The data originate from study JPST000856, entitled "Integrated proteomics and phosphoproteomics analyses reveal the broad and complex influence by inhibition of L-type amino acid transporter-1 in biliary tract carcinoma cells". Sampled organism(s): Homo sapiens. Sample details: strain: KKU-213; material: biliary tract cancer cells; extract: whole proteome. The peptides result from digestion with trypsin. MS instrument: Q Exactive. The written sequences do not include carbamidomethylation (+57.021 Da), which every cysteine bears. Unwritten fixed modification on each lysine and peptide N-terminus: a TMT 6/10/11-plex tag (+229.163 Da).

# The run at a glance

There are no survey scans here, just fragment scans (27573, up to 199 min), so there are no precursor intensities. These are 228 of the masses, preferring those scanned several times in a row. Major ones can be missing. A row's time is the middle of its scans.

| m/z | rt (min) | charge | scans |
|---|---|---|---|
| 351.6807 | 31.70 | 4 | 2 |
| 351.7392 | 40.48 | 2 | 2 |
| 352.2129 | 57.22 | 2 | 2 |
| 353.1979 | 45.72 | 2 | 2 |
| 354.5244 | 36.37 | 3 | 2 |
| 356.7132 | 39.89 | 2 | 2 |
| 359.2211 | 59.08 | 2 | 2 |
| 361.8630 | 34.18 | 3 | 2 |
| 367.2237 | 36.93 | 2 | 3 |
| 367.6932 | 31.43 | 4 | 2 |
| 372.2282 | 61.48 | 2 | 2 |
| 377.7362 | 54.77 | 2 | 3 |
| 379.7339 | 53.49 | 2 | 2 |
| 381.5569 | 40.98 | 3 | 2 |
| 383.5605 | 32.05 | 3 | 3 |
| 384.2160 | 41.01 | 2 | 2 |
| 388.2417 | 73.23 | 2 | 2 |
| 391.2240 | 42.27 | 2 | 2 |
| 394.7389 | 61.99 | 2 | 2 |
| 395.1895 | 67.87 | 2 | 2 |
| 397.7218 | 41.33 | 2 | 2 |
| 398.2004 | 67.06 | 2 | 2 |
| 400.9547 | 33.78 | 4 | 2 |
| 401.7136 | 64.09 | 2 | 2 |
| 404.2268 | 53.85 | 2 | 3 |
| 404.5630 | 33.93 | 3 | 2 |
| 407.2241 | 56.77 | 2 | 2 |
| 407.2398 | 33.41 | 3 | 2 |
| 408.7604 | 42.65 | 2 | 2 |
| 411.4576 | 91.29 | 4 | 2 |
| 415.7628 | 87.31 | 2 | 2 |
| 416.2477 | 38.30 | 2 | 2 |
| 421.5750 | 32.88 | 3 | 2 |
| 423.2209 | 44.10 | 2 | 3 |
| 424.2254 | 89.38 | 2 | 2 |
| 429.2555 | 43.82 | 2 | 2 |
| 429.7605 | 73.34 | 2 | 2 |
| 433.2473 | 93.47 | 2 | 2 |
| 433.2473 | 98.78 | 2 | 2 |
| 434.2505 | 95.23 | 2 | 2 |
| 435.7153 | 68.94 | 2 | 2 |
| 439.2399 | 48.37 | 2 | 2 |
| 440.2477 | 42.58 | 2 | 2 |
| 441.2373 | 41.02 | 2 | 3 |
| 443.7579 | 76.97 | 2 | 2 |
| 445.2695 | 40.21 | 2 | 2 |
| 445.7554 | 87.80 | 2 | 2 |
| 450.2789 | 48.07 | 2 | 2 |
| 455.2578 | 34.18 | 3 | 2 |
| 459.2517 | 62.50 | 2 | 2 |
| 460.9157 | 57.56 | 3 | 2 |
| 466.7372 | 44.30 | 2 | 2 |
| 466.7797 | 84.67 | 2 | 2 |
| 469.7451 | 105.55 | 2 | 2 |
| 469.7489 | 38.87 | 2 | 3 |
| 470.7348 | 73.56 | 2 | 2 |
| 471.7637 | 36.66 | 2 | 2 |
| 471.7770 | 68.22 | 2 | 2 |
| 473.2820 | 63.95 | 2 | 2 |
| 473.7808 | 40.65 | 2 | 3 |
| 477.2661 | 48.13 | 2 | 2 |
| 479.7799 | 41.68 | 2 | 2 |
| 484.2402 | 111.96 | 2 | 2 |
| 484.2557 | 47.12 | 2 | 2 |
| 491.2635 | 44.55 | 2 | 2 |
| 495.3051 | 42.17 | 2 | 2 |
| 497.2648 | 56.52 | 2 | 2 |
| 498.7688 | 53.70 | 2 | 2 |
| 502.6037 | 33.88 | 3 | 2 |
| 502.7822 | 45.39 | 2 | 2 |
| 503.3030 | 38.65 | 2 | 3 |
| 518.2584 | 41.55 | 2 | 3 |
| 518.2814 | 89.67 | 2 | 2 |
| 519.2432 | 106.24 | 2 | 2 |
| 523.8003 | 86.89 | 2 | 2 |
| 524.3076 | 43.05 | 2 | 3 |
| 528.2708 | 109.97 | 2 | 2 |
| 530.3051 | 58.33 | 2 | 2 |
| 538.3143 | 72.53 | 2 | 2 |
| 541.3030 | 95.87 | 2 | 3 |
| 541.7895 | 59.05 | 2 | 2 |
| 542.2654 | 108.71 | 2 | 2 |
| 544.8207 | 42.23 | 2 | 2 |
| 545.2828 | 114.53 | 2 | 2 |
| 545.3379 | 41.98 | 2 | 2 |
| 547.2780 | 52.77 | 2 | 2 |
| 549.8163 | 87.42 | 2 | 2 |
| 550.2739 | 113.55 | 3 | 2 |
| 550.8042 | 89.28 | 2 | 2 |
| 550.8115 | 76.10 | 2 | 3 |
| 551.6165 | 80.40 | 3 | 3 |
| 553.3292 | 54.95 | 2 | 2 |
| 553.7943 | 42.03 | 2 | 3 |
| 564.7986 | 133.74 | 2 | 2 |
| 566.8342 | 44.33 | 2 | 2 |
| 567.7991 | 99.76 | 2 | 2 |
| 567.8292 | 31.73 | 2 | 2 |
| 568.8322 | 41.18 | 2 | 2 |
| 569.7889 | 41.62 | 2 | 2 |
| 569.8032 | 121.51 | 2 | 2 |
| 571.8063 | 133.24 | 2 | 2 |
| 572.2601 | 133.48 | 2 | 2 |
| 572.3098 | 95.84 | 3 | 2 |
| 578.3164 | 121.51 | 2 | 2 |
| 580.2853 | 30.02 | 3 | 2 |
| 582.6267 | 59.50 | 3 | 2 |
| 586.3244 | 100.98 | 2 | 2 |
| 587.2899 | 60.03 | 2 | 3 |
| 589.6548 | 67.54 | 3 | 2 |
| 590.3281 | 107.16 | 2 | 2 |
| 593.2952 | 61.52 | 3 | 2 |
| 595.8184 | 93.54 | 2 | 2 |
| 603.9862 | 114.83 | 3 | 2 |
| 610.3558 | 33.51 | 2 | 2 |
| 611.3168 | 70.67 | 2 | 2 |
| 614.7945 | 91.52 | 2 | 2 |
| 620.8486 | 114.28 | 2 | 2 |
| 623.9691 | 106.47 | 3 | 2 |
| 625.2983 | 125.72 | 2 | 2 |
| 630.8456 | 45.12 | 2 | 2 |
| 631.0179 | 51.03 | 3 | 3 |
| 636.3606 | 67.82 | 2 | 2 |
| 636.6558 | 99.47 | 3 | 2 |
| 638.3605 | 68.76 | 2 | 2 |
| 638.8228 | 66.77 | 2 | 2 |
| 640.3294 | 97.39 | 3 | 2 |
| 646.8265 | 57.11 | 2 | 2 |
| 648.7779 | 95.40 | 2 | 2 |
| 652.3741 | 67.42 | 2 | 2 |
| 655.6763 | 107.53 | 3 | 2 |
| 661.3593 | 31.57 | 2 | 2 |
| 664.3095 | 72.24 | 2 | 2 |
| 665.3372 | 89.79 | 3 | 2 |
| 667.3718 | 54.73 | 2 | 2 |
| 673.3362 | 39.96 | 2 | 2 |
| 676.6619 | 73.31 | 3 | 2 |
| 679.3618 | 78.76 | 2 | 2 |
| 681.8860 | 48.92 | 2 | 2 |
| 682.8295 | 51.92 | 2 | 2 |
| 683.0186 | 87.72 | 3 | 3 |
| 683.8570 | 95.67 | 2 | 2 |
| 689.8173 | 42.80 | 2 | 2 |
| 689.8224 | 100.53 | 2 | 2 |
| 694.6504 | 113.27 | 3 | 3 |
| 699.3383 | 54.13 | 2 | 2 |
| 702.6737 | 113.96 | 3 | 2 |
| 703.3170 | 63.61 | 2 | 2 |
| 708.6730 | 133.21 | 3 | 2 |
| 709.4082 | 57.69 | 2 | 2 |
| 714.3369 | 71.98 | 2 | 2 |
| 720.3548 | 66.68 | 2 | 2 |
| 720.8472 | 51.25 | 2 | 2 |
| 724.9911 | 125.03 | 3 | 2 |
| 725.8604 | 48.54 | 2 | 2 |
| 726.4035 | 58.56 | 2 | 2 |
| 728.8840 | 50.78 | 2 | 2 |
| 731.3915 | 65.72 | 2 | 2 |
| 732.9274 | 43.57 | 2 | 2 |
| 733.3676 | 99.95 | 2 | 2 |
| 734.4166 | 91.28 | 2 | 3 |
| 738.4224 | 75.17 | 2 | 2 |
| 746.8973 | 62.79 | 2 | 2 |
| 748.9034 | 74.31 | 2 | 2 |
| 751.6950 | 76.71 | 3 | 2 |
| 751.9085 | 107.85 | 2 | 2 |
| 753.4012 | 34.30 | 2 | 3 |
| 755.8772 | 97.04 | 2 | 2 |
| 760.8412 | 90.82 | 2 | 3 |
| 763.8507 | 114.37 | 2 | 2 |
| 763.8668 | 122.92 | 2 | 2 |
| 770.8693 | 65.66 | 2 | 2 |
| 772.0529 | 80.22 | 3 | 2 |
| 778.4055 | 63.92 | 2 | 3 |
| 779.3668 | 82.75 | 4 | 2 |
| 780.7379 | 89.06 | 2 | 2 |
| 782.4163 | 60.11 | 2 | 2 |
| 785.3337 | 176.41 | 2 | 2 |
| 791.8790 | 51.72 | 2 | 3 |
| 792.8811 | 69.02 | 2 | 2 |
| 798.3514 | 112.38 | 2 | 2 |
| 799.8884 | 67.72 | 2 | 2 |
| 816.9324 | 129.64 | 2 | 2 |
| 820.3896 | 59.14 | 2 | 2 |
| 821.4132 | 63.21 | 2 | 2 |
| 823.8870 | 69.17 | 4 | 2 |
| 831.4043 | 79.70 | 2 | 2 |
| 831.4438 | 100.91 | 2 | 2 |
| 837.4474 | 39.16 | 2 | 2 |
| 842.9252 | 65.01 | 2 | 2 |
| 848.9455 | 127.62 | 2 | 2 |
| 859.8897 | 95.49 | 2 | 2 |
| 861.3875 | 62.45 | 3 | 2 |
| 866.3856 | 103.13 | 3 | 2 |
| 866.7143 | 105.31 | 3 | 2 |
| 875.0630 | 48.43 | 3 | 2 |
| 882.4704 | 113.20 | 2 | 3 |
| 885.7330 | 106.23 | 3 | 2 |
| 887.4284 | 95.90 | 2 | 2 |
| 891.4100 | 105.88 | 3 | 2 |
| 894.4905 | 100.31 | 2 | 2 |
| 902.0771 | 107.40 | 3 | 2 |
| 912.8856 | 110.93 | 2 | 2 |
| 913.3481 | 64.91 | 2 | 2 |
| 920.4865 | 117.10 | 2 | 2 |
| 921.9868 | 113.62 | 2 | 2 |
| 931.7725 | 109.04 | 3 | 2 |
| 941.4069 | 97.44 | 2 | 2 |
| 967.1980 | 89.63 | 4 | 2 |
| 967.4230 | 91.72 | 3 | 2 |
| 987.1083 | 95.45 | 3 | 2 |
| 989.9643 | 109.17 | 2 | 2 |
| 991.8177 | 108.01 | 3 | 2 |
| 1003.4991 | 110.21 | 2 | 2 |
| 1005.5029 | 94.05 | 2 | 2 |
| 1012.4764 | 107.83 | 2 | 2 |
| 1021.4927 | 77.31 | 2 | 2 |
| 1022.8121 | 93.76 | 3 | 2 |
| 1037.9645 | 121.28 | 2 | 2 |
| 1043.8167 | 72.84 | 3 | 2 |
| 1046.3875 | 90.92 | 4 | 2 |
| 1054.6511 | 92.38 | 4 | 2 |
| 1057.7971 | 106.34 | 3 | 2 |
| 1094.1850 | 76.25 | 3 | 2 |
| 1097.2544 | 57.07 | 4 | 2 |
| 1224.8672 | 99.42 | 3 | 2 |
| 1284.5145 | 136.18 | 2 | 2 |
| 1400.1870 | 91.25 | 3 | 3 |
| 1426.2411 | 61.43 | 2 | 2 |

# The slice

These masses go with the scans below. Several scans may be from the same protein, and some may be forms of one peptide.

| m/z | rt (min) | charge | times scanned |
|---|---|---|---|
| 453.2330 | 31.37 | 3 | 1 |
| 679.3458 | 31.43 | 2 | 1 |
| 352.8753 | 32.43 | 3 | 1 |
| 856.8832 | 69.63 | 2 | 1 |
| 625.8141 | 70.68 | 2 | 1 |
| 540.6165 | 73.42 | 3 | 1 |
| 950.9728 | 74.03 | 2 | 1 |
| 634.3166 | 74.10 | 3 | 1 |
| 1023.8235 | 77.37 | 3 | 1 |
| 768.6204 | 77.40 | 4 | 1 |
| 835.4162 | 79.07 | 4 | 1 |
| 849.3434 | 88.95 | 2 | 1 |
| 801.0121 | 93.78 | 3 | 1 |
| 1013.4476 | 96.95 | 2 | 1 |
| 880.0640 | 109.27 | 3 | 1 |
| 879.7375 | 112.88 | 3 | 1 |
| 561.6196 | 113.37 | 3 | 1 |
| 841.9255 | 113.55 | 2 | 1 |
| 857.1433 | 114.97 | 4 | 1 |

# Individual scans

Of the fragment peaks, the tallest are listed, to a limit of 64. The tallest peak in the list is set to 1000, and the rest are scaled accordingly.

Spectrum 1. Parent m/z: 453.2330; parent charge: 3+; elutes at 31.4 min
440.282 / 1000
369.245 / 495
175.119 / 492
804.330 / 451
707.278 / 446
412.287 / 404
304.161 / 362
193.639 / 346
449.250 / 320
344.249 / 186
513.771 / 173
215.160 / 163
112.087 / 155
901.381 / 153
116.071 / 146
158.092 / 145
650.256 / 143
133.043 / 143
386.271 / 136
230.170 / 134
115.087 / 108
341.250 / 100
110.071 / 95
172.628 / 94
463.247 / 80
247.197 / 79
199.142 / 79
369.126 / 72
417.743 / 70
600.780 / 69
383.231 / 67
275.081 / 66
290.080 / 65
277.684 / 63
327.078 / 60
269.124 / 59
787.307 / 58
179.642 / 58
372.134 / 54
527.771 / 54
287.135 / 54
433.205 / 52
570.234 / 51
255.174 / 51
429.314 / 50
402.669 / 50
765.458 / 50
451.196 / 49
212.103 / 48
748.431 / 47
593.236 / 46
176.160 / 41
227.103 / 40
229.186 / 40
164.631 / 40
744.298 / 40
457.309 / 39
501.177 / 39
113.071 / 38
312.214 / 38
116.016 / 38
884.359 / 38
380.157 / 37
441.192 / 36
Assigned peaks: y1 +R 175.119 | y2 +E 304.161 | y3 +E 433.205 | y4 +C 593.236 | y5 +G 650.256 | y6 +G 707.278 | y7 +P 804.330 | y7^2+ 402.669 | y8 +P 901.381 | y8^2+ 451.196 | b1 +R 386.271 | b1^2+ 193.639 | b2 +A 457.309 | b3^2+ +P 277.684 | b6 +PGG 765.458 | b6^2+ 383.231 | b7^2+ +C 463.247 | b8^2+ +E 527.771 | y1-NH3 158.092 | y2-NH3 287.135 | y7-NH3 787.307 | y8-NH3 884.359 | b2-NH3 440.282 | b6-NH3 748.431 | a2 429.314 | int. PGG 212.103 | int. GGC 275.081 | int. CE 290.080 | int. PGGC 372.134 | int. PGGCE 501.177 | imm. R-NH3 112.087 | imm. C(cam) 133.043 | tag ion 230.170
First choice: RAPPGGCEER
Estimated confidence: 99%
From: Exosome complex component MTR3 (EXOSC6, Q5RKV6)

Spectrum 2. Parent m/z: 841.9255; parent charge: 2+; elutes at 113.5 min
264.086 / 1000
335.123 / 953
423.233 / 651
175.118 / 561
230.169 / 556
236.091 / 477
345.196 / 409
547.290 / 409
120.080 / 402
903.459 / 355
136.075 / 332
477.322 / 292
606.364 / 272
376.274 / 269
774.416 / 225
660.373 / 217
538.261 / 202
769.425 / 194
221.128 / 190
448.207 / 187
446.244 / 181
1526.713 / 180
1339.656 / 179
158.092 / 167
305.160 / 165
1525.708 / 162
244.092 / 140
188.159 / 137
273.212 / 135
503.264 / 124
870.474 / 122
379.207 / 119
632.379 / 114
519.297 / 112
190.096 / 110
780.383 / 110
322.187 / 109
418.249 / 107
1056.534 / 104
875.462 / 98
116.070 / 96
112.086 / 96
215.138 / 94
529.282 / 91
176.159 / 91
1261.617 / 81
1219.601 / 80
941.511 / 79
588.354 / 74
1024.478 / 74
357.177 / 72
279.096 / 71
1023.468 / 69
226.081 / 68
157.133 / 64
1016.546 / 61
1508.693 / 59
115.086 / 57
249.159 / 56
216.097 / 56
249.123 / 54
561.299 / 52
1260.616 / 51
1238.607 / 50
Assigned peaks: y1 +R 175.118 | y2 +F 322.187 | y3 +T 423.233 | y4 +D 538.261 | y6 +IE 780.383 | y8 +NE 1023.468 | b1 +D 345.196 | b2 +T 446.244 | b3 +T 547.290 | b4 +I 660.373 | b5 +N 774.416 | b6 +E 903.459 | b7 +I 1016.546 | b9 +ED 1260.616 | y1-NH3 158.092 | y2-NH3 305.160 | y10-H2O 1219.601 | b3-H2O 529.282 | a2 418.249 | a3 519.297 | a4 632.379 | a6 875.462 | int. INE 357.177 | imm. R-NH3 112.086 | imm. F 120.080 | tag ion 230.169 | y8 13C 1024.478
First choice: DTTINEIEDTFR
Estimated confidence: 99%
From: V-type proton ATPase subunit F (ATP6V1F, Q16864)

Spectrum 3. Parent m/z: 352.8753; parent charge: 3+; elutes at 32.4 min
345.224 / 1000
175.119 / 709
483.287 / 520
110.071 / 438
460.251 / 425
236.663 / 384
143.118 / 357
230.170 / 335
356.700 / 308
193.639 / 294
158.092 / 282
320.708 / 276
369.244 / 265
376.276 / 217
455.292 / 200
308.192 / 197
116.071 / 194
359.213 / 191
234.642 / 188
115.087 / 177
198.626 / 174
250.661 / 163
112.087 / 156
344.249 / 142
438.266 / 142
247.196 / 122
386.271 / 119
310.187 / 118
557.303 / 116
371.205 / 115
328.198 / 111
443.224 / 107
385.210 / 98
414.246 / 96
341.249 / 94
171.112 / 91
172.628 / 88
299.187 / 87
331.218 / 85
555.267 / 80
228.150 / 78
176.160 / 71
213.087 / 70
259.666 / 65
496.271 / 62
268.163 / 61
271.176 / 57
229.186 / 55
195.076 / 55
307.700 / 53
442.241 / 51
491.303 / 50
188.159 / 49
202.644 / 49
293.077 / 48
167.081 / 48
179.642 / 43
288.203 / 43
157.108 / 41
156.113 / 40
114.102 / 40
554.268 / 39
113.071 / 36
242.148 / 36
Assigned peaks: y1 +R 175.119 | y2 +I 288.203 | y3 +G 345.224 | y4 +N[Deamidated] 460.251 | y5 +P 557.303 | b1 +R 386.271 | b1^2+ 193.639 | b2^2+ +N 250.661 | b3^2+ +P 299.187 | b4^2+ +N[Deamidated] 356.700 | b5^2+ +G 385.210 | y1-H2O 157.108 | y1-NH3 158.092 | y2-NH3 271.176 | y3-NH3 328.198 | y4-H2O 442.241 | y4-NH3 443.224 | b2-NH3 483.287 | b2-NH3^2+ 242.148 | int. GI-CO 143.118 | int. GI 171.112 | int. PN[Deamidated] 213.087 | imm. R-NH3 112.087 | tag ion 230.170
First choice: RNPN[Deamidated]GIR
Estimated confidence: 99%
From: Kynureninase (KYNU, Q16719)

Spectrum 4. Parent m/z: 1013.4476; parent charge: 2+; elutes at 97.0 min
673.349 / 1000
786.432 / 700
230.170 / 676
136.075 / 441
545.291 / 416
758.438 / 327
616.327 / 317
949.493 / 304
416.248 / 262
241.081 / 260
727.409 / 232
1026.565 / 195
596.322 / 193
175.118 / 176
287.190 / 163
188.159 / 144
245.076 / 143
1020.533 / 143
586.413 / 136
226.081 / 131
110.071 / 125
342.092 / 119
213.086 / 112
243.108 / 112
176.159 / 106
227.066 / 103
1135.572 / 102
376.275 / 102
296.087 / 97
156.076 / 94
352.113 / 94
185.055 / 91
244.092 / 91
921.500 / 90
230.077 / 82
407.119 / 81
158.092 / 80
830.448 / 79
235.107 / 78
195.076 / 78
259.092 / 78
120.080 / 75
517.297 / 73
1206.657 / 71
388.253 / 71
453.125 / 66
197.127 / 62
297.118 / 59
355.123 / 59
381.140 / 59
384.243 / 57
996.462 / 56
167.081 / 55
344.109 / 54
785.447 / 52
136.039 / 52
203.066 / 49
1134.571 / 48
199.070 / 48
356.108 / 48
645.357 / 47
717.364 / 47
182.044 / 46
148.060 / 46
Assigned peaks: y1 +E 148.060 | b1 +W 416.248 | b2 +E 545.291 | b3 +A 616.327 | b4 +G 673.349 | b5 +I 786.432 | b6 +Y 949.493 | b7 +A 1020.533 | b8 +N 1134.571 | y2-H2O 244.092 | y2-NH3 245.076 | a1 388.253 | a2 517.297 | a4 645.357 | a5 758.438 | a6 921.500 | int. DN 230.077 | int. YA 235.107 | int. EE-H2O 241.081 | int. NQ 243.108 | int. EE 259.092 | imm. Y 136.075 | tag ion 230.170
First choice: WEAGIYANQEEEDNE
Estimated confidence: 99%
From: PALM2-AKAP2 fusion protein (PALM2AKAP2, Q9Y2D5)

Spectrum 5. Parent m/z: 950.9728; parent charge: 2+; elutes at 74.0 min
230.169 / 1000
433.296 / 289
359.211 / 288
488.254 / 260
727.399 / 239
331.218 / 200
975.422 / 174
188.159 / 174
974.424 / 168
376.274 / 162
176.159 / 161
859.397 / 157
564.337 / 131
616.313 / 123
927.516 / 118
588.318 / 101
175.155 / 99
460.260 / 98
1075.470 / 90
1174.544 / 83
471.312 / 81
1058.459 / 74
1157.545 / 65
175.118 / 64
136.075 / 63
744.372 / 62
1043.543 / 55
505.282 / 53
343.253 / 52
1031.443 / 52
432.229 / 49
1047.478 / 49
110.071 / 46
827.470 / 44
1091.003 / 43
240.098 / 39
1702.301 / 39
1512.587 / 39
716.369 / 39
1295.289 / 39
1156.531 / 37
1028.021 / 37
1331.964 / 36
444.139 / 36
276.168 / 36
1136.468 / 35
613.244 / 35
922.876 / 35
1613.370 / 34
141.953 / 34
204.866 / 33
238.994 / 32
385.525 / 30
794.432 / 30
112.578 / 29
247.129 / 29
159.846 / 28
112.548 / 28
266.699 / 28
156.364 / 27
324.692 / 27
Assigned peaks: y1 +K 376.274 | y2 +G 433.296 | y3 +M 564.337 | y4 +Y 727.399 | y6 +TV 927.516 | b1 +E 359.211 | b2 +E 488.254 | b3 +Q 616.313 | b4 +Q 744.372 | b5 +D 859.397 | b6 +D 974.424 | b7 +T 1075.470 | b8 +V 1174.544 | b8-H2O 1156.531 | a1 331.218 | a2 460.260 | a3 588.318 | a7 1047.478 | imm. Y 136.075 | tag ion 230.169 | b6 13C 975.422
First choice: EEQQDDTVYMGK
Estimated confidence: 99%
From: Dynactin subunit 1 (DCTN1, Q14203)

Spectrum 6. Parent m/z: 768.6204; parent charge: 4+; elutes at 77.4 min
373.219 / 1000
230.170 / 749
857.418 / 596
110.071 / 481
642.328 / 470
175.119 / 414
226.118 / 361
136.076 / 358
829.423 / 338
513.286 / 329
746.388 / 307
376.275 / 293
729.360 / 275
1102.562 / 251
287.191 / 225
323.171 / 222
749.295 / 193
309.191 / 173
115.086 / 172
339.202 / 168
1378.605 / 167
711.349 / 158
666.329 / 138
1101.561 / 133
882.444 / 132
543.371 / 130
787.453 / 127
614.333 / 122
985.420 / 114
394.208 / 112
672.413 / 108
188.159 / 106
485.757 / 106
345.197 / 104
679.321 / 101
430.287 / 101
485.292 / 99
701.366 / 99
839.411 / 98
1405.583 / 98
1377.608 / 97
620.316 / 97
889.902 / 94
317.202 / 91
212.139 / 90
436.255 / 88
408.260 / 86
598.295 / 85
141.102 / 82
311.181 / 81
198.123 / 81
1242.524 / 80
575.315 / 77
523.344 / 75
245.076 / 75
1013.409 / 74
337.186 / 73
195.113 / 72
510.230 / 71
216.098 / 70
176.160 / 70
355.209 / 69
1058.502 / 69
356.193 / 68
Assigned peaks: y1 +R 175.119 | y3 +PT 373.219 | y9^2+ 485.757 | y12^2+ +EEE 679.321 | y19^2+ 1058.502 | b1 +G 287.191 | b3 +PE 513.286 | b4 +E 642.328 | b5 +S 729.360 | b6 +Q 857.418 | y3-H2O 355.209 | y3-NH3 356.193 | y8-NH3 882.444 | b5-H2O 711.349 | b6-H2O 839.411 | a3 485.292 | a4 614.333 | a5 701.366 | a6 829.423 | int. APG 226.118 | int. QPP 323.171 | int. PQL 339.202 | int. PPQL 436.255 | imm. Y 136.076 | tag ion 230.170
First choice: GPEESQPPQLYAADEEEAPGTRDPTR isolated at M+2
Estimated confidence: 90%
From: Exosome complex component MTR3 (EXOSC6, Q5RKV6)

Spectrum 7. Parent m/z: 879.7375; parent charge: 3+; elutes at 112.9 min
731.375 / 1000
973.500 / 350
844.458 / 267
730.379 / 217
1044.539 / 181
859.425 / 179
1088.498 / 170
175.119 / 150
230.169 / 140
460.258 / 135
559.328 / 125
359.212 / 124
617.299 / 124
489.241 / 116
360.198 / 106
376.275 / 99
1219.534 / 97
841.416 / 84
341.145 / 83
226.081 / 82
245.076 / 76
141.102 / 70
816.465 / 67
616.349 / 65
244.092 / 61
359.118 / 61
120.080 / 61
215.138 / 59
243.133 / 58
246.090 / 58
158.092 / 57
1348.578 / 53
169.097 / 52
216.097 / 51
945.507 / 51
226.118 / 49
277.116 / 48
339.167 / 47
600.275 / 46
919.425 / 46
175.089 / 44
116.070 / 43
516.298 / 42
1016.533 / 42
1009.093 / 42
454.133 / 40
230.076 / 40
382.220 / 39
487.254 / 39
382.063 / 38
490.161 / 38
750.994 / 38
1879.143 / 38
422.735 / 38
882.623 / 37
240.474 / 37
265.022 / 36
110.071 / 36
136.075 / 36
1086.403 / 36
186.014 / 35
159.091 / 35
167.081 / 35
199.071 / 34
Assigned peaks: y1 +R 175.119 | y3 +NA 360.198 | y4 +E 489.241 | y5 +Q 617.299 | y6 +L 730.379 | y7 +E 859.425 | y9 +ND 1088.498 | y10 +M 1219.534 | y11 +E 1348.578 | b1 +E 359.212 | b2 +T 460.258 | b3 +V 559.328 | b4 +G 616.349 | b5 +D 731.375 | b6 +L 844.458 | b7 +E 973.500 | b8 +A 1044.539 | y1-NH3 158.092 | y5-NH3 600.275 | y7-H2O 841.416 | a6 816.465 | a7 945.507 | int. LE-CO 215.138 | int. NE-CO 216.097 | int. NE-H2O 226.081 | int. ND 230.076 | int. LE 243.133 | int. NE 244.092 | int. DE 245.076 | int. MN 246.090 | int. NDE 359.118 | int. EMND 490.161 | tag ion 230.169
First choice: ETVGDLEAMNEMNDELQENAR
Estimated confidence: 99%
From: Dynactin subunit 1 (DCTN1, Q14203)

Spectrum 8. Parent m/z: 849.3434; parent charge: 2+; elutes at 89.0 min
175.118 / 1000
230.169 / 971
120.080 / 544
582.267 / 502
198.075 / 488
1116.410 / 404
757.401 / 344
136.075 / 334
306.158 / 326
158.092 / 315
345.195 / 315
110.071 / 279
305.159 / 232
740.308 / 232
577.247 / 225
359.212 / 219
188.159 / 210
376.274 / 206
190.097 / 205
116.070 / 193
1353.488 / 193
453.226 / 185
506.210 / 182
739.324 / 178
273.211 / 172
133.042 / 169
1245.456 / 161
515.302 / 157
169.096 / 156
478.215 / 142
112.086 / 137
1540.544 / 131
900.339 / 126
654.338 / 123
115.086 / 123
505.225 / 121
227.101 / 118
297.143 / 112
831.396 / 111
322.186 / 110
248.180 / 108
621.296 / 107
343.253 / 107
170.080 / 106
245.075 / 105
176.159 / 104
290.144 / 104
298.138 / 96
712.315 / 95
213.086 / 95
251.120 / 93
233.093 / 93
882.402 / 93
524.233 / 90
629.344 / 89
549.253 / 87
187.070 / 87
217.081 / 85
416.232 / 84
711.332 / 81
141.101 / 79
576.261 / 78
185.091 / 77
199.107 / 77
Assigned peaks: y1 +R 175.118 | y2 +M 306.158 | y3 +F 453.226 | y4 +E 582.267 | b2 +CD 505.225 | b6 1116.410 | b7 +E 1245.456 | y1-NH3 158.092 | imm. R-NH3 112.086 | imm. F 120.080 | imm. C(cam) 133.042 | tag ion 230.169
First choice: CDQCS[Phospho]REFMR
Estimated confidence: 60%
From: Krueppel-like factor 17 (KLF17, Q5JT82), if the peptide is right

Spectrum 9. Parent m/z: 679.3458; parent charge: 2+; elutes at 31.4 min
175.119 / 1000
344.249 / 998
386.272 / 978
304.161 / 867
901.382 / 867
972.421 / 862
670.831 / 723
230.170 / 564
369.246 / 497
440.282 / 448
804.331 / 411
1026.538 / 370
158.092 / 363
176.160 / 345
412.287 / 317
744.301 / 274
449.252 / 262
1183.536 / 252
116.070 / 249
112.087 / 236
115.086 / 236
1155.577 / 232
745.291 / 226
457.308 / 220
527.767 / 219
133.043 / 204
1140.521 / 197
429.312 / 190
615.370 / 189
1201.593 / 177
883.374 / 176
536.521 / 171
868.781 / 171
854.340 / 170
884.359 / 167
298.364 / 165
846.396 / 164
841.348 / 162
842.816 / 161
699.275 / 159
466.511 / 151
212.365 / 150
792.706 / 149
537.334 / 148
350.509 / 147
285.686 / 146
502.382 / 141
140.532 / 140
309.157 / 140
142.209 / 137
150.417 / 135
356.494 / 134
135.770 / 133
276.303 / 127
Same neutral mass as scan 1, in a different charge state and at about the same time. Shared peaks include scan 1's b1, b2, b8^2+, y1, y2, y7 and y8.
Assigned peaks: y1 +R 175.119 | y2 +E 304.161 | y7 804.331 | y8 +P 901.382 | y9 +A 972.421 | b1 +R 386.272 | b2 +A 457.308 | b8^2+ 527.767 | y1-NH3 158.092 | y8-H2O 883.374 | y8-NH3 884.359 | b2-NH3 440.282 | b3-NH3 537.334 | a2 429.312 | precursor-NH3^2+ 670.831 | int. PPGG 309.157 | imm. R-NH3 112.087 | imm. C(cam) 133.043 | tag ion 230.170
First choice: RAPPGGCEER
Estimated confidence: 98%
From: Exosome complex component MTR3 (EXOSC6, Q5RKV6)

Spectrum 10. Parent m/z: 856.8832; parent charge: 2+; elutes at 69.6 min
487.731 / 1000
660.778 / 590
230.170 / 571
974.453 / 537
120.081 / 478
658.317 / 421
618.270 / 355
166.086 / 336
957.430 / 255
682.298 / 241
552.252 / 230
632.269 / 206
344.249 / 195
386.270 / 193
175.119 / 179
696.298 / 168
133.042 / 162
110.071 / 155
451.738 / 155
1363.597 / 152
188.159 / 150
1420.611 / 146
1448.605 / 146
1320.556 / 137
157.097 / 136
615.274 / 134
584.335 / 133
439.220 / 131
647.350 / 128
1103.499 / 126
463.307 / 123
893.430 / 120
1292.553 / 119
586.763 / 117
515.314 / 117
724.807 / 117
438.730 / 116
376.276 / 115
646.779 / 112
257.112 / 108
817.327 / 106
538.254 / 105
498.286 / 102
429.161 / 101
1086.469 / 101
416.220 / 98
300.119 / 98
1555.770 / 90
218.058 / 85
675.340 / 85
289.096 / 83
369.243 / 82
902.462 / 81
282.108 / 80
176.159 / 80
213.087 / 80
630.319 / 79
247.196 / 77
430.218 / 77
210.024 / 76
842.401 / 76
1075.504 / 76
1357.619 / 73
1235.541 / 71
Assigned peaks: y1 +F 166.086 | b1 +R 386.270 | b2 +E 515.314 | b3 +C 675.340 | b6 +PSD 974.453 | b6^2+ 487.731 | b7 +E 1103.499 | b7^2+ 552.252 | b8^2+ +C 632.269 | b9 +G 1320.556 | b9^2+ 660.778 | b10^2+ +A 696.298 | b11 +G 1448.605 | b11^2+ 724.807 | b2-NH3 498.286 | b3-NH3 658.317 | b5-NH3 842.401 | b6-NH3 957.430 | b7-NH3 1086.469 | a3 647.350 | a7 1075.504 | a9 1292.553 | a11 1420.611 | int. GV 157.097 | int. CG 218.058 | int. PSD-H2O 282.108 | int. CGA 289.096 | int. PSD 300.119 | int. PSDE 429.161 | imm. F 120.081 | imm. C(cam) 133.042 | tag ion 230.170
First choice: RECPSDECGAGVF
Estimated confidence: 99%
From: Ubiquitin-ribosomal protein eS31 fusion protein (RPS27A, P62979)

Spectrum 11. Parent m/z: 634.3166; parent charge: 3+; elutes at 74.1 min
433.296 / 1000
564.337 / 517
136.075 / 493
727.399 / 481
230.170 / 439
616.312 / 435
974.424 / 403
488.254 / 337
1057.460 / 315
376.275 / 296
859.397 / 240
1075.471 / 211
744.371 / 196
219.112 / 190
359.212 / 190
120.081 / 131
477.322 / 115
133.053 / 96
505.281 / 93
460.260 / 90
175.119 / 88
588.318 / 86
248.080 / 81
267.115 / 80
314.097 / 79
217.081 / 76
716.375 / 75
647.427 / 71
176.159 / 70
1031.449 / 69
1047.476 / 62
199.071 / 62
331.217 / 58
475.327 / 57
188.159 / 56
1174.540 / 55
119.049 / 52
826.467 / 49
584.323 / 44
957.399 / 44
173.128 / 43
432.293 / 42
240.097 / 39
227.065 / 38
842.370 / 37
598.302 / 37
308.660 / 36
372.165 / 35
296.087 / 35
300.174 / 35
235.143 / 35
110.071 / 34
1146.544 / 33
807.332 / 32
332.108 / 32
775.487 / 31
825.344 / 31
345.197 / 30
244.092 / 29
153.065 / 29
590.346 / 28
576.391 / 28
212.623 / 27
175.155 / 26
The same neutral mass as scan 5, at another charge and at about the same time. Shared peaks include that scan's b5, b6, b7, b8, y1, y2, y3 and y4.
Assigned peaks: y1 +K 376.275 | y2 +G 433.296 | y3 +M 564.337 | y4 +Y 727.399 | y5 +V 826.467 | b1 +E 359.212 | b2 +E 488.254 | b3 +Q 616.312 | b4 +Q 744.371 | b5 +D 859.397 | b6 +D 974.424 | b7 +T 1075.471 | b8 +V 1174.540 | b3-H2O 598.302 | b5-NH3 842.370 | b6-NH3 957.399 | b7-H2O 1057.460 | a1 331.217 | a2 460.260 | a3 588.318 | a4 716.375 | a7 1047.476 | a8 1146.544 | int. DT-H2O 199.071 | int. DT 217.081 | int. QD 244.092 | int. DDT-H2O 314.097 | int. DDT 332.108 | imm. Y 136.075 | tag ion 230.170
First choice: EEQQDDTVYMGK
Estimated confidence: 99%
From: Dynactin subunit 1 (DCTN1, Q14203)

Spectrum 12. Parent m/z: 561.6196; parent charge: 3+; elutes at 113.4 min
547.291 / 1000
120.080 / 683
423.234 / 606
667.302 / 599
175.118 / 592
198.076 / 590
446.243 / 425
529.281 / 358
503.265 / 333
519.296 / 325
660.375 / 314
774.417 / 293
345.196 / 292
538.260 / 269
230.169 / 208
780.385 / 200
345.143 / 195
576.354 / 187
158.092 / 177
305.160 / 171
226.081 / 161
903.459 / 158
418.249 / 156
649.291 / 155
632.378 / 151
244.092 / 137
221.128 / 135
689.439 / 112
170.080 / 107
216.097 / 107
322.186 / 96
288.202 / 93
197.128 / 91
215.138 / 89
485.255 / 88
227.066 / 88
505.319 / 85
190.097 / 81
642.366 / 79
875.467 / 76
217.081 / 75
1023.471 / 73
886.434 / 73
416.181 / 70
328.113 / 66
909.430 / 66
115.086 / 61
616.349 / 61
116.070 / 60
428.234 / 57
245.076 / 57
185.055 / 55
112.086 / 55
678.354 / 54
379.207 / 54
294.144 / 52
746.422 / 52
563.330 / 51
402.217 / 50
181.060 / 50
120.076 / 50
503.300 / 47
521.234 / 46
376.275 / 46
The same neutral mass as scan 2, in a different charge state and at about the same time. Shared peaks include scan 2's b5, b6, y1, y2, y3, y4, y6 and y8.
Assigned peaks: y1 +R 175.118 | y2 +F 322.186 | y3 +T 423.234 | y4 +D 538.260 | y5 +E 667.302 | y6 +I 780.385 | y7 +E 909.430 | y8 +N 1023.471 | b1 +D 345.196 | b2 +T 446.243 | b3 +T 547.291 | b4 +I 660.375 | b5 +N 774.417 | b6 +E 903.459 | y1-NH3 158.092 | y2-NH3 305.160 | y4-NH3 521.234 | y5-H2O 649.291 | b2-H2O 428.234 | b3-H2O 529.281 | b4-H2O 642.366 | b6-NH3 886.434 | a2 418.249 | a3 519.296 | a4 632.378 | a5 746.422 | a6 875.467 | int. TI-H2O 197.128 | int. TI 215.138 | int. NE-CO 216.097 | int. DT 217.081 | int. NE-H2O 226.081 | int. ED-H2O 227.066 | int. NE 244.092 | int. ED 245.076 | imm. R-NH3 112.086 | imm. F 120.080 | tag ion 230.169
First choice: DTTINEIEDTFR
Estimated confidence: 99%
From: V-type proton ATPase subunit F (ATP6V1F, Q16864)

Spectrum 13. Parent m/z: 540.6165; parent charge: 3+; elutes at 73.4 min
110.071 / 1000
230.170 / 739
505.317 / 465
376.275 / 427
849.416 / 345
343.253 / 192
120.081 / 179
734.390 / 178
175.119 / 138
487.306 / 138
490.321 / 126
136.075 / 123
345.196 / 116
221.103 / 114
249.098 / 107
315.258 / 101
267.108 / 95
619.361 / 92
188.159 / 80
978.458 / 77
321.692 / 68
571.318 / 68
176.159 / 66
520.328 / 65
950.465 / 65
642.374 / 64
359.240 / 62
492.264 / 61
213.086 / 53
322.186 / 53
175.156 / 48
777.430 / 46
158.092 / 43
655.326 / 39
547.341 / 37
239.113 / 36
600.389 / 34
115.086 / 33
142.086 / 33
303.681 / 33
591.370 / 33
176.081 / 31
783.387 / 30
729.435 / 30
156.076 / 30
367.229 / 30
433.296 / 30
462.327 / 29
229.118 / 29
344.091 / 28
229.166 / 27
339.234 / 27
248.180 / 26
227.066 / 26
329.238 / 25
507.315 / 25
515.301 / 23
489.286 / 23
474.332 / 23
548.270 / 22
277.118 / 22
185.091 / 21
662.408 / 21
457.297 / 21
Assigned peaks: y1 +K 376.275 | y2 +E 505.317 | y3 +H 642.374 | y3^2+ 321.692 | b1 +L 343.253 | b2 +F 490.321 | b3 +E 619.361 | b4 +D 734.390 | b5 +D 849.416 | b6 +E 978.458 | y2-H2O 487.306 | a1 315.258 | a2 462.327 | a3 591.370 | a6 950.465 | int. EH-CO 239.113 | int. EH-H2O 249.098 | int. EH 267.108 | int. FE 277.118 | imm. H 110.071 | imm. F 120.081 | tag ion 230.170
First choice: LFEDDEHEK
Estimated confidence: 99%
From: PALM2-AKAP2 fusion protein (PALM2AKAP2, Q9Y2D5)

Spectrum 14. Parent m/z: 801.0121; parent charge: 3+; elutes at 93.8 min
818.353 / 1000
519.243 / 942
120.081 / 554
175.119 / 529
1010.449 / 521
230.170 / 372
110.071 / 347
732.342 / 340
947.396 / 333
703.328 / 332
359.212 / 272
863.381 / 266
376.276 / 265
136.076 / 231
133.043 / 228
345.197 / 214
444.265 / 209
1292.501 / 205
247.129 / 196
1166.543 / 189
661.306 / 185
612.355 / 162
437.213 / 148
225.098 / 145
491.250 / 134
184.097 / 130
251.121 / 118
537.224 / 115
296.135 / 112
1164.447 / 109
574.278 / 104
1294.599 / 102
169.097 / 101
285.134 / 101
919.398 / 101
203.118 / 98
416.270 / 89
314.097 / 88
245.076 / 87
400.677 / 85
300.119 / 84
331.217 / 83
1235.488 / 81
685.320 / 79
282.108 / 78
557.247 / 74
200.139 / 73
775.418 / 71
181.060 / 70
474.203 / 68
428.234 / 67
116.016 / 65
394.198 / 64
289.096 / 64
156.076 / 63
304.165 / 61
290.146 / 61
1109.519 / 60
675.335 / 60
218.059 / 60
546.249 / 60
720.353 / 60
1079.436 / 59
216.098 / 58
Assigned peaks: y1 +R 175.119 | y2 +D 290.146 | y3 +F 437.213 | y4 +H 574.278 | y5 +S 661.306 | y6 +A 732.342 | y7 +M 863.381 | y8 +F 1010.449 | y9 +V 1109.519 | y10 +G 1166.543 | y12 +GA 1294.599 | b1 +E 359.212 | b2 +C 519.243 | b4 +PS 703.328 | b5 +D 818.353 | b6 +E 947.396 | b8 +CG 1164.447 | b9 +A 1235.488 | b10 +G 1292.501 | y4-NH3 557.247 | b4-H2O 685.320 | a1 331.217 | a2 491.250 | a4 675.335 | a6 919.398 | int. CG 218.059 | int. SH 225.098 | int. DE 245.076 | int. PSD-H2O 282.108 | int. HF 285.134 | int. CGA 289.096 | int. ASH 296.135 | int. PSD 300.119 | int. GVF 304.165 | imm. H 110.071 | imm. F 120.081 | imm. C(cam) 133.043 | tag ion 230.170
First choice: ECPSDECGAGVFMASHFDR
Estimated confidence: 99%
From: Ubiquitin-ribosomal protein eS31 fusion protein (RPS27A, P62979)

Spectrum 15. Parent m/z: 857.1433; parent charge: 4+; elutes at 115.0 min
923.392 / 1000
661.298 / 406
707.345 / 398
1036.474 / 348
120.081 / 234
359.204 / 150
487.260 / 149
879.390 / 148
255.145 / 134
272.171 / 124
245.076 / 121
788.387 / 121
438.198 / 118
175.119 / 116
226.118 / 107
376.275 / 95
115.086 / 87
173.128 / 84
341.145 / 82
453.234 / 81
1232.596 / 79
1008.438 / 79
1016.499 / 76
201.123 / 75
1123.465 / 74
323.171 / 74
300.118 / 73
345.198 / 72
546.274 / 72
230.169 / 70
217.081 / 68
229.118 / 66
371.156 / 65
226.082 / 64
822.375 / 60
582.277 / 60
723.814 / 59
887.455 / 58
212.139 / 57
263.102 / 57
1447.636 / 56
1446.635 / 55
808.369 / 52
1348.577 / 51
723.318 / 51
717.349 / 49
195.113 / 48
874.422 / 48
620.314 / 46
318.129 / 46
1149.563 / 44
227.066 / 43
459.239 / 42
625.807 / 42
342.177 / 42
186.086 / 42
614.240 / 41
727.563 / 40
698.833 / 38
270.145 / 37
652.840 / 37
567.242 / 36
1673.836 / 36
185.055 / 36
Assigned peaks: y1 +R 175.119 | y2 +P 272.171 | y3 +S 359.204 | y5 +FN 620.314 | y6 +S 707.345 | y7 +N[Deamidated] 822.375 | y8 +G 879.390 | y9 +E 1008.438 | y10 +D 1123.465 | y12 +PQ 1348.577 | y13^2+ +P 723.318 | b1 +D 345.198 | b2 +N 459.239 | b3 +S 546.274 | b4 +D 661.298 | b5 +F 808.369 | b6 +D 923.392 | b7 +L 1036.474 | b8 +L 1149.563 | y2-NH3 255.145 | y3-NH3 342.177 | b9-H2O 1232.596 | int. TV-CO 173.128 | int. AN 186.086 | int. PP 195.113 | int. TV 201.123 | int. SE 217.081 | int. PQ 226.118 | int. DE-H2O 227.066 | int. DL 229.118 | int. DE 245.076 | int. DF 263.102 | int. SET-H2O 300.118 | int. SET 318.129 | int. PPQ 323.171 | int. NEP 341.145 | int. NEPP 438.198 | int. PPQDE 567.242 | imm. F 120.081 | tag ion 230.169 | y13^2+ 13C 723.814
First choice: DNSDFDLLTVSETANEPPQDEGN[Deamidated]SFNSPR
Estimated confidence: 99%
From: Eukaryotic translation initiation factor 3 subunit D (EIF3D, O15371)

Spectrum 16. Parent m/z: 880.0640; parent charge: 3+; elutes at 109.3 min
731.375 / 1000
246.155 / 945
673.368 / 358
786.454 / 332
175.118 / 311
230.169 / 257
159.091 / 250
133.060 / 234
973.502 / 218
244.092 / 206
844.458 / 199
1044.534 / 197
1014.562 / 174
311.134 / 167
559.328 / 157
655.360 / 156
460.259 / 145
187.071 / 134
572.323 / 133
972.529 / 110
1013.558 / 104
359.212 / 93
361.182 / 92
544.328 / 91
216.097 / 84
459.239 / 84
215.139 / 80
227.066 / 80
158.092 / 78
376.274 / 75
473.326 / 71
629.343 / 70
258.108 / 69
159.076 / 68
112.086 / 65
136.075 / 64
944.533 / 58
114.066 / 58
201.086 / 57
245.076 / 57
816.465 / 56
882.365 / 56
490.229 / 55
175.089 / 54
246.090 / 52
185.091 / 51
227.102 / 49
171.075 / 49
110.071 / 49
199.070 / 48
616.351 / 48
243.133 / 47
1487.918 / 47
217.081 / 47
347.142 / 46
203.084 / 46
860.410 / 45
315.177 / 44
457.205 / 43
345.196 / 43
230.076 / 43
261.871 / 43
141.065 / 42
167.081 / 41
Relative to scan 7, this peptide measures about 0.98 Da heavier. Shared peaks include scan 7's b2, b3, b4, b5, b6, b7, b8 and y1. Moved by the same mass: scan 7's y3 to 361.182, y4 to 490.229, y7 to 860.410.
Assigned peaks: y1 +R 175.118 | y2 +A 246.155 | y3 +N[Deamidated] 361.182 | y4 +E 490.229 | y7 +ELQ 860.410 | b1 +E 359.212 | b2 +T 460.259 | b3 +V 559.328 | b4 +G 616.351 | b5 +D 731.375 | b6 +L 844.458 | b7 +E 973.502 | b8 +A 1044.534 | y1-NH3 158.092 | a6 816.465 | int. N[Deamidated]A-CO 159.076 | int. AM-CO 175.089 | int. N[Deamidated]A 187.071 | int. EA 201.086 | int. AM 203.084 | int. LE-CO 215.139 | int. NE-CO 216.097 | int. DE-CO 217.081 | int. DE-H2O 227.066 | int. ND 230.076 | int. LE 243.133 | int. NE 244.092 | int. DE 245.076 | int. MN 246.090 | int. QE 258.108 | imm. R-NH3 112.086 | tag ion 230.169
First choice: ETVGDLEAMNEMNDELQEN[Deamidated]AR
Estimated confidence: 98%
From: Dynactin subunit 1 (DCTN1, Q14203)

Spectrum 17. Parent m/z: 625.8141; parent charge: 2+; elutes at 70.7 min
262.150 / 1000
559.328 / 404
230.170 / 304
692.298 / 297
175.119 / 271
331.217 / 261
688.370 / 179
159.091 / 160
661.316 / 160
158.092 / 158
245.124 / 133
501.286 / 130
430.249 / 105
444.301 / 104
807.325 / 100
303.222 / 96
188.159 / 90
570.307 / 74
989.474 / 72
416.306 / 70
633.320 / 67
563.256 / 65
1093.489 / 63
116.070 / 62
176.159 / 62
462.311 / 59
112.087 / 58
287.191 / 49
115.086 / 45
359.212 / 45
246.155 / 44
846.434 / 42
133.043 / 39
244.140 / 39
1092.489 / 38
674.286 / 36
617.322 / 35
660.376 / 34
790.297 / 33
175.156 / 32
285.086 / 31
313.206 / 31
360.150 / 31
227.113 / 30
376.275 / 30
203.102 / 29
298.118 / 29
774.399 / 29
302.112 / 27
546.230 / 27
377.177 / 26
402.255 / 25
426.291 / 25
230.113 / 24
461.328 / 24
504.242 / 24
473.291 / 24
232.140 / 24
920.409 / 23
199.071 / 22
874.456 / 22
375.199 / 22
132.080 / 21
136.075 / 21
Assigned peaks: y1 +R 175.119 | y2 +S 262.150 | y3 +D 377.177 | y4 +W 563.256 | y5 +E 692.298 | y6 +N[Deamidated] 807.325 | y7 +L 920.409 | b1 +T 331.217 | b2 +L 444.301 | b3 +N[Deamidated] 559.328 | b4 +E 688.370 | b5 +W 874.456 | b6 +D 989.474 | y1-NH3 158.092 | y2-H2O 244.140 | y2-NH3 245.124 | y3-NH3 360.150 | y4-NH3 546.230 | y5-H2O 674.286 | y6-NH3 790.297 | b2-H2O 426.291 | a1 303.222 | a2 416.306 | a4 660.376 | int. WD 302.112 | imm. R-NH3 112.087 | imm. W 159.091 | tag ion 230.170
First choice: TLN[Deamidated]EWDSR
Estimated confidence: 99%
From: Eukaryotic translation initiation factor 3 subunit D (EIF3D, O15371)

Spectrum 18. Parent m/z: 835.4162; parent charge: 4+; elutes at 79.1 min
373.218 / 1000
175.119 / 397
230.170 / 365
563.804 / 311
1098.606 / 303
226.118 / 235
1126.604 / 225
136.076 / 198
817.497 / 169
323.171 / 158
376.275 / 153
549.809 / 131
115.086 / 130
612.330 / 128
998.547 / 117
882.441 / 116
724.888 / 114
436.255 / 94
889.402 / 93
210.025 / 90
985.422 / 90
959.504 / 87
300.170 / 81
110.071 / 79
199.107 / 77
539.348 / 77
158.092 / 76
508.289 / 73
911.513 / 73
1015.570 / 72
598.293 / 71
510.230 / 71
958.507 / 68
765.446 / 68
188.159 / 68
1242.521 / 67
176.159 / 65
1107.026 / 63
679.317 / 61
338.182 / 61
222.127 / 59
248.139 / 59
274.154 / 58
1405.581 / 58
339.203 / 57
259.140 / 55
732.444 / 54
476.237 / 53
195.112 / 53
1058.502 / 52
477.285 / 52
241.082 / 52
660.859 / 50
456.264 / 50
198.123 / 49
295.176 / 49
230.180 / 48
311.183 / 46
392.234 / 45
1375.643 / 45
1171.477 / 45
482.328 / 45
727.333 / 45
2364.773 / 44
Assigned peaks: y1 +R 175.119 | y3 +PT 373.218 | y12^2+ 679.317 | y16^2+ 889.402 | y19^2+ +PQL 1058.502 | y20^2+ +P 1107.026 | b6 911.513 | b6^2+ 456.264 | b7 +S 998.547 | b8 +Q 1126.604 | b8^2+ 563.804 | b9^2+ +P 612.330 | b10^2+ +P 660.859 | b11^2+ +Q 724.888 | y1-NH3 158.092 | y2-NH3 259.140 | y8-NH3 882.441 | b2-NH3 482.328 | b3-NH3 539.348 | b5-NH3 765.446 | a8 1098.606 | int. PP 195.112 | int. QP-CO 198.123 | int. PT 199.107 | int. QP 226.118 | int. RGP 311.183 | int. QPP 323.171 | int. PQL 339.203 | int. PPQL 436.255 | imm. Y 136.076 | tag ion 230.170
First choice: IRGPEESQPPQLYAADEEEAPGTRDPTR
Estimated confidence: 90%
From: Exosome complex component MTR3 (EXOSC6, Q5RKV6)

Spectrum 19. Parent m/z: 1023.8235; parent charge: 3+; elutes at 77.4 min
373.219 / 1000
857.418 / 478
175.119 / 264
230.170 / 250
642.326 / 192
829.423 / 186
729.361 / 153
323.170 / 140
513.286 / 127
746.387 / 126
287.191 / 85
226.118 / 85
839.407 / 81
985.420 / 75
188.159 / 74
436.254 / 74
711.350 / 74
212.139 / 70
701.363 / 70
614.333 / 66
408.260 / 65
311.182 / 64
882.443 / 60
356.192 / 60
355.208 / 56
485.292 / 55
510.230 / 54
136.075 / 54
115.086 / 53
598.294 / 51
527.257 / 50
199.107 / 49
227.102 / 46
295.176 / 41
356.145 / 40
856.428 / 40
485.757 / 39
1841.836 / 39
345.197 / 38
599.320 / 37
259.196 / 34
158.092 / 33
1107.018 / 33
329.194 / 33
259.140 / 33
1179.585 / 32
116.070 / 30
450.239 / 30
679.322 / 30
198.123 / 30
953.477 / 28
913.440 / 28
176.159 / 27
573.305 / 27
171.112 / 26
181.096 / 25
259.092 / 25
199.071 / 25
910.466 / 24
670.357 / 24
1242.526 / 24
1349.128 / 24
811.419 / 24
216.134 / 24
Relative to scan 18, this peptide measures about 269.19 Da lighter. Shared peaks include that scan's y1, y3, y12^2+ and y20^2+. Shifted by that mass: that scan's b6 to 642.326 (b4 here), b7 to 729.361 (b5 here), b8 to 857.418 (b6 here).
Assigned peaks: y1 +R 175.119 | y3 +PT 373.219 | y8^2+ 450.239 | y9^2+ +A 485.757 | y12^2+ +EEE 679.322 | y20^2+ 1107.018 | b1 +G 287.191 | b3 +PE 513.286 | b4 +E 642.326 | b5 +S 729.361 | b6 +Q 857.418 | b9 +PPQ 1179.585 | b23^2+ 1349.128 | y1-NH3 158.092 | y2-NH3 259.140 | y3-H2O 355.208 | y3-NH3 356.192 | y8-NH3 882.443 | y9-NH3 953.477 | b5-H2O 711.350 | b6-H2O 839.407 | a1 259.196 | a3 485.292 | a4 614.333 | a5 701.363 | a6 829.423 | int. PT-CO 171.112 | int. PT-H2O 181.096 | int. QP-CO 198.123 | int. PT 199.107 | int. QP 226.118 | int. PE 227.102 | int. EE 259.092 | int. QPP 323.170 | int. PEE 356.145 | int. PPQL 436.254 | int. PGTRD 527.257 | int. PQLYA 573.305 | int. PPQLY 599.320 | int. PPQLYA 670.357 | imm. Y 136.075 | tag ion 230.170
First choice: GPEESQPPQLYAADEEEAPGTRDPTR
Estimated confidence: 90%
From: Exosome complex component MTR3 (EXOSC6, Q5RKV6)

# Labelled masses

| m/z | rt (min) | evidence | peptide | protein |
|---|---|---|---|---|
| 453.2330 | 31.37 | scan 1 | RAPPGGCEER | EXOSC6 |
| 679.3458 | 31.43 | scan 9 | RAPPGGCEER | EXOSC6 |
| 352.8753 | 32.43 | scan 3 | RNPN[Deamidated]GIR | KYNU |
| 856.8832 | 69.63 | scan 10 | RECPSDECGAGVF | RPS27A |
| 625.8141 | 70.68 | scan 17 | TLN[Deamidated]EWDSR | EIF3D |
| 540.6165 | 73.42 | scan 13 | LFEDDEHEK | PALM2AKAP2 |
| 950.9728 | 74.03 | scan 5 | EEQQDDTVYMGK | DCTN1 |
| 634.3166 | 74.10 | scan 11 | EEQQDDTVYMGK | DCTN1 |
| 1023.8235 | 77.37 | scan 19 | GPEESQPPQLYAADEEEAPGTRDPTR | EXOSC6 |
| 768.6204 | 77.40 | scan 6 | GPEESQPPQLYAADEEEAPGTRDPTR isolated at M+2 | EXOSC6 |
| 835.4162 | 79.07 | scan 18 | IRGPEESQPPQLYAADEEEAPGTRDPTR | EXOSC6 |
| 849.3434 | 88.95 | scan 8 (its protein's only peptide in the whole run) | CDQCS[Phospho]REFMR (uncertain) | KLF17, if the peptide is right (rests on one peptide) |
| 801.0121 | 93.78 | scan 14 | ECPSDECGAGVFMASHFDR | RPS27A |
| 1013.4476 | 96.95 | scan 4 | WEAGIYANQEEEDNE | PALM2AKAP2 |
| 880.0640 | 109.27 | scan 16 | ETVGDLEAMNEMNDELQEN[Deamidated]AR | DCTN1 |
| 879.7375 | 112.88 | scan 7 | ETVGDLEAMNEMNDELQENAR | DCTN1 |
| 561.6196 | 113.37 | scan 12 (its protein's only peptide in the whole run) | DTTINEIEDTFR | ATP6V1F (rests on one peptide) |
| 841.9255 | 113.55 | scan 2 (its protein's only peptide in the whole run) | DTTINEIEDTFR | ATP6V1F (rests on one peptide) |
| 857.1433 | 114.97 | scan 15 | DNSDFDLLTVSETANEPPQDEGN[Deamidated]SFNSPR | EIF3D |

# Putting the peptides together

- Scans 1, 6, 9, 18 and 19: 3 peptides of Exosome complex component MTR3 (EXOSC6, Q5RKV6). These scans cover residues 8-35 and 111-120 of its 272 residues.
- Scans 4 and 13: 2 peptides of PALM2-AKAP2 fusion protein (PALM2AKAP2, Q9Y2D5). These scans cover residues 424-432 and 1089-1103 of its 1103 residues.
- Scans 5, 7, 11 and 16: 2 peptides of Dynactin subunit 1 (DCTN1, Q14203). These scans cover residues 459-479 and 1236-1247 of its 1278 residues.
- Scans 10 and 14: 2 peptides of Ubiquitin-ribosomal protein eS31 fusion protein (RPS27A, P62979). These scans cover residues 119-138 of its 156 residues.
- Scans 15 and 17: 2 peptides of Eukaryotic translation initiation factor 3 subunit D (EIF3D, O15371). These scans cover residues 282-310 and 395-402 of its 548 residues.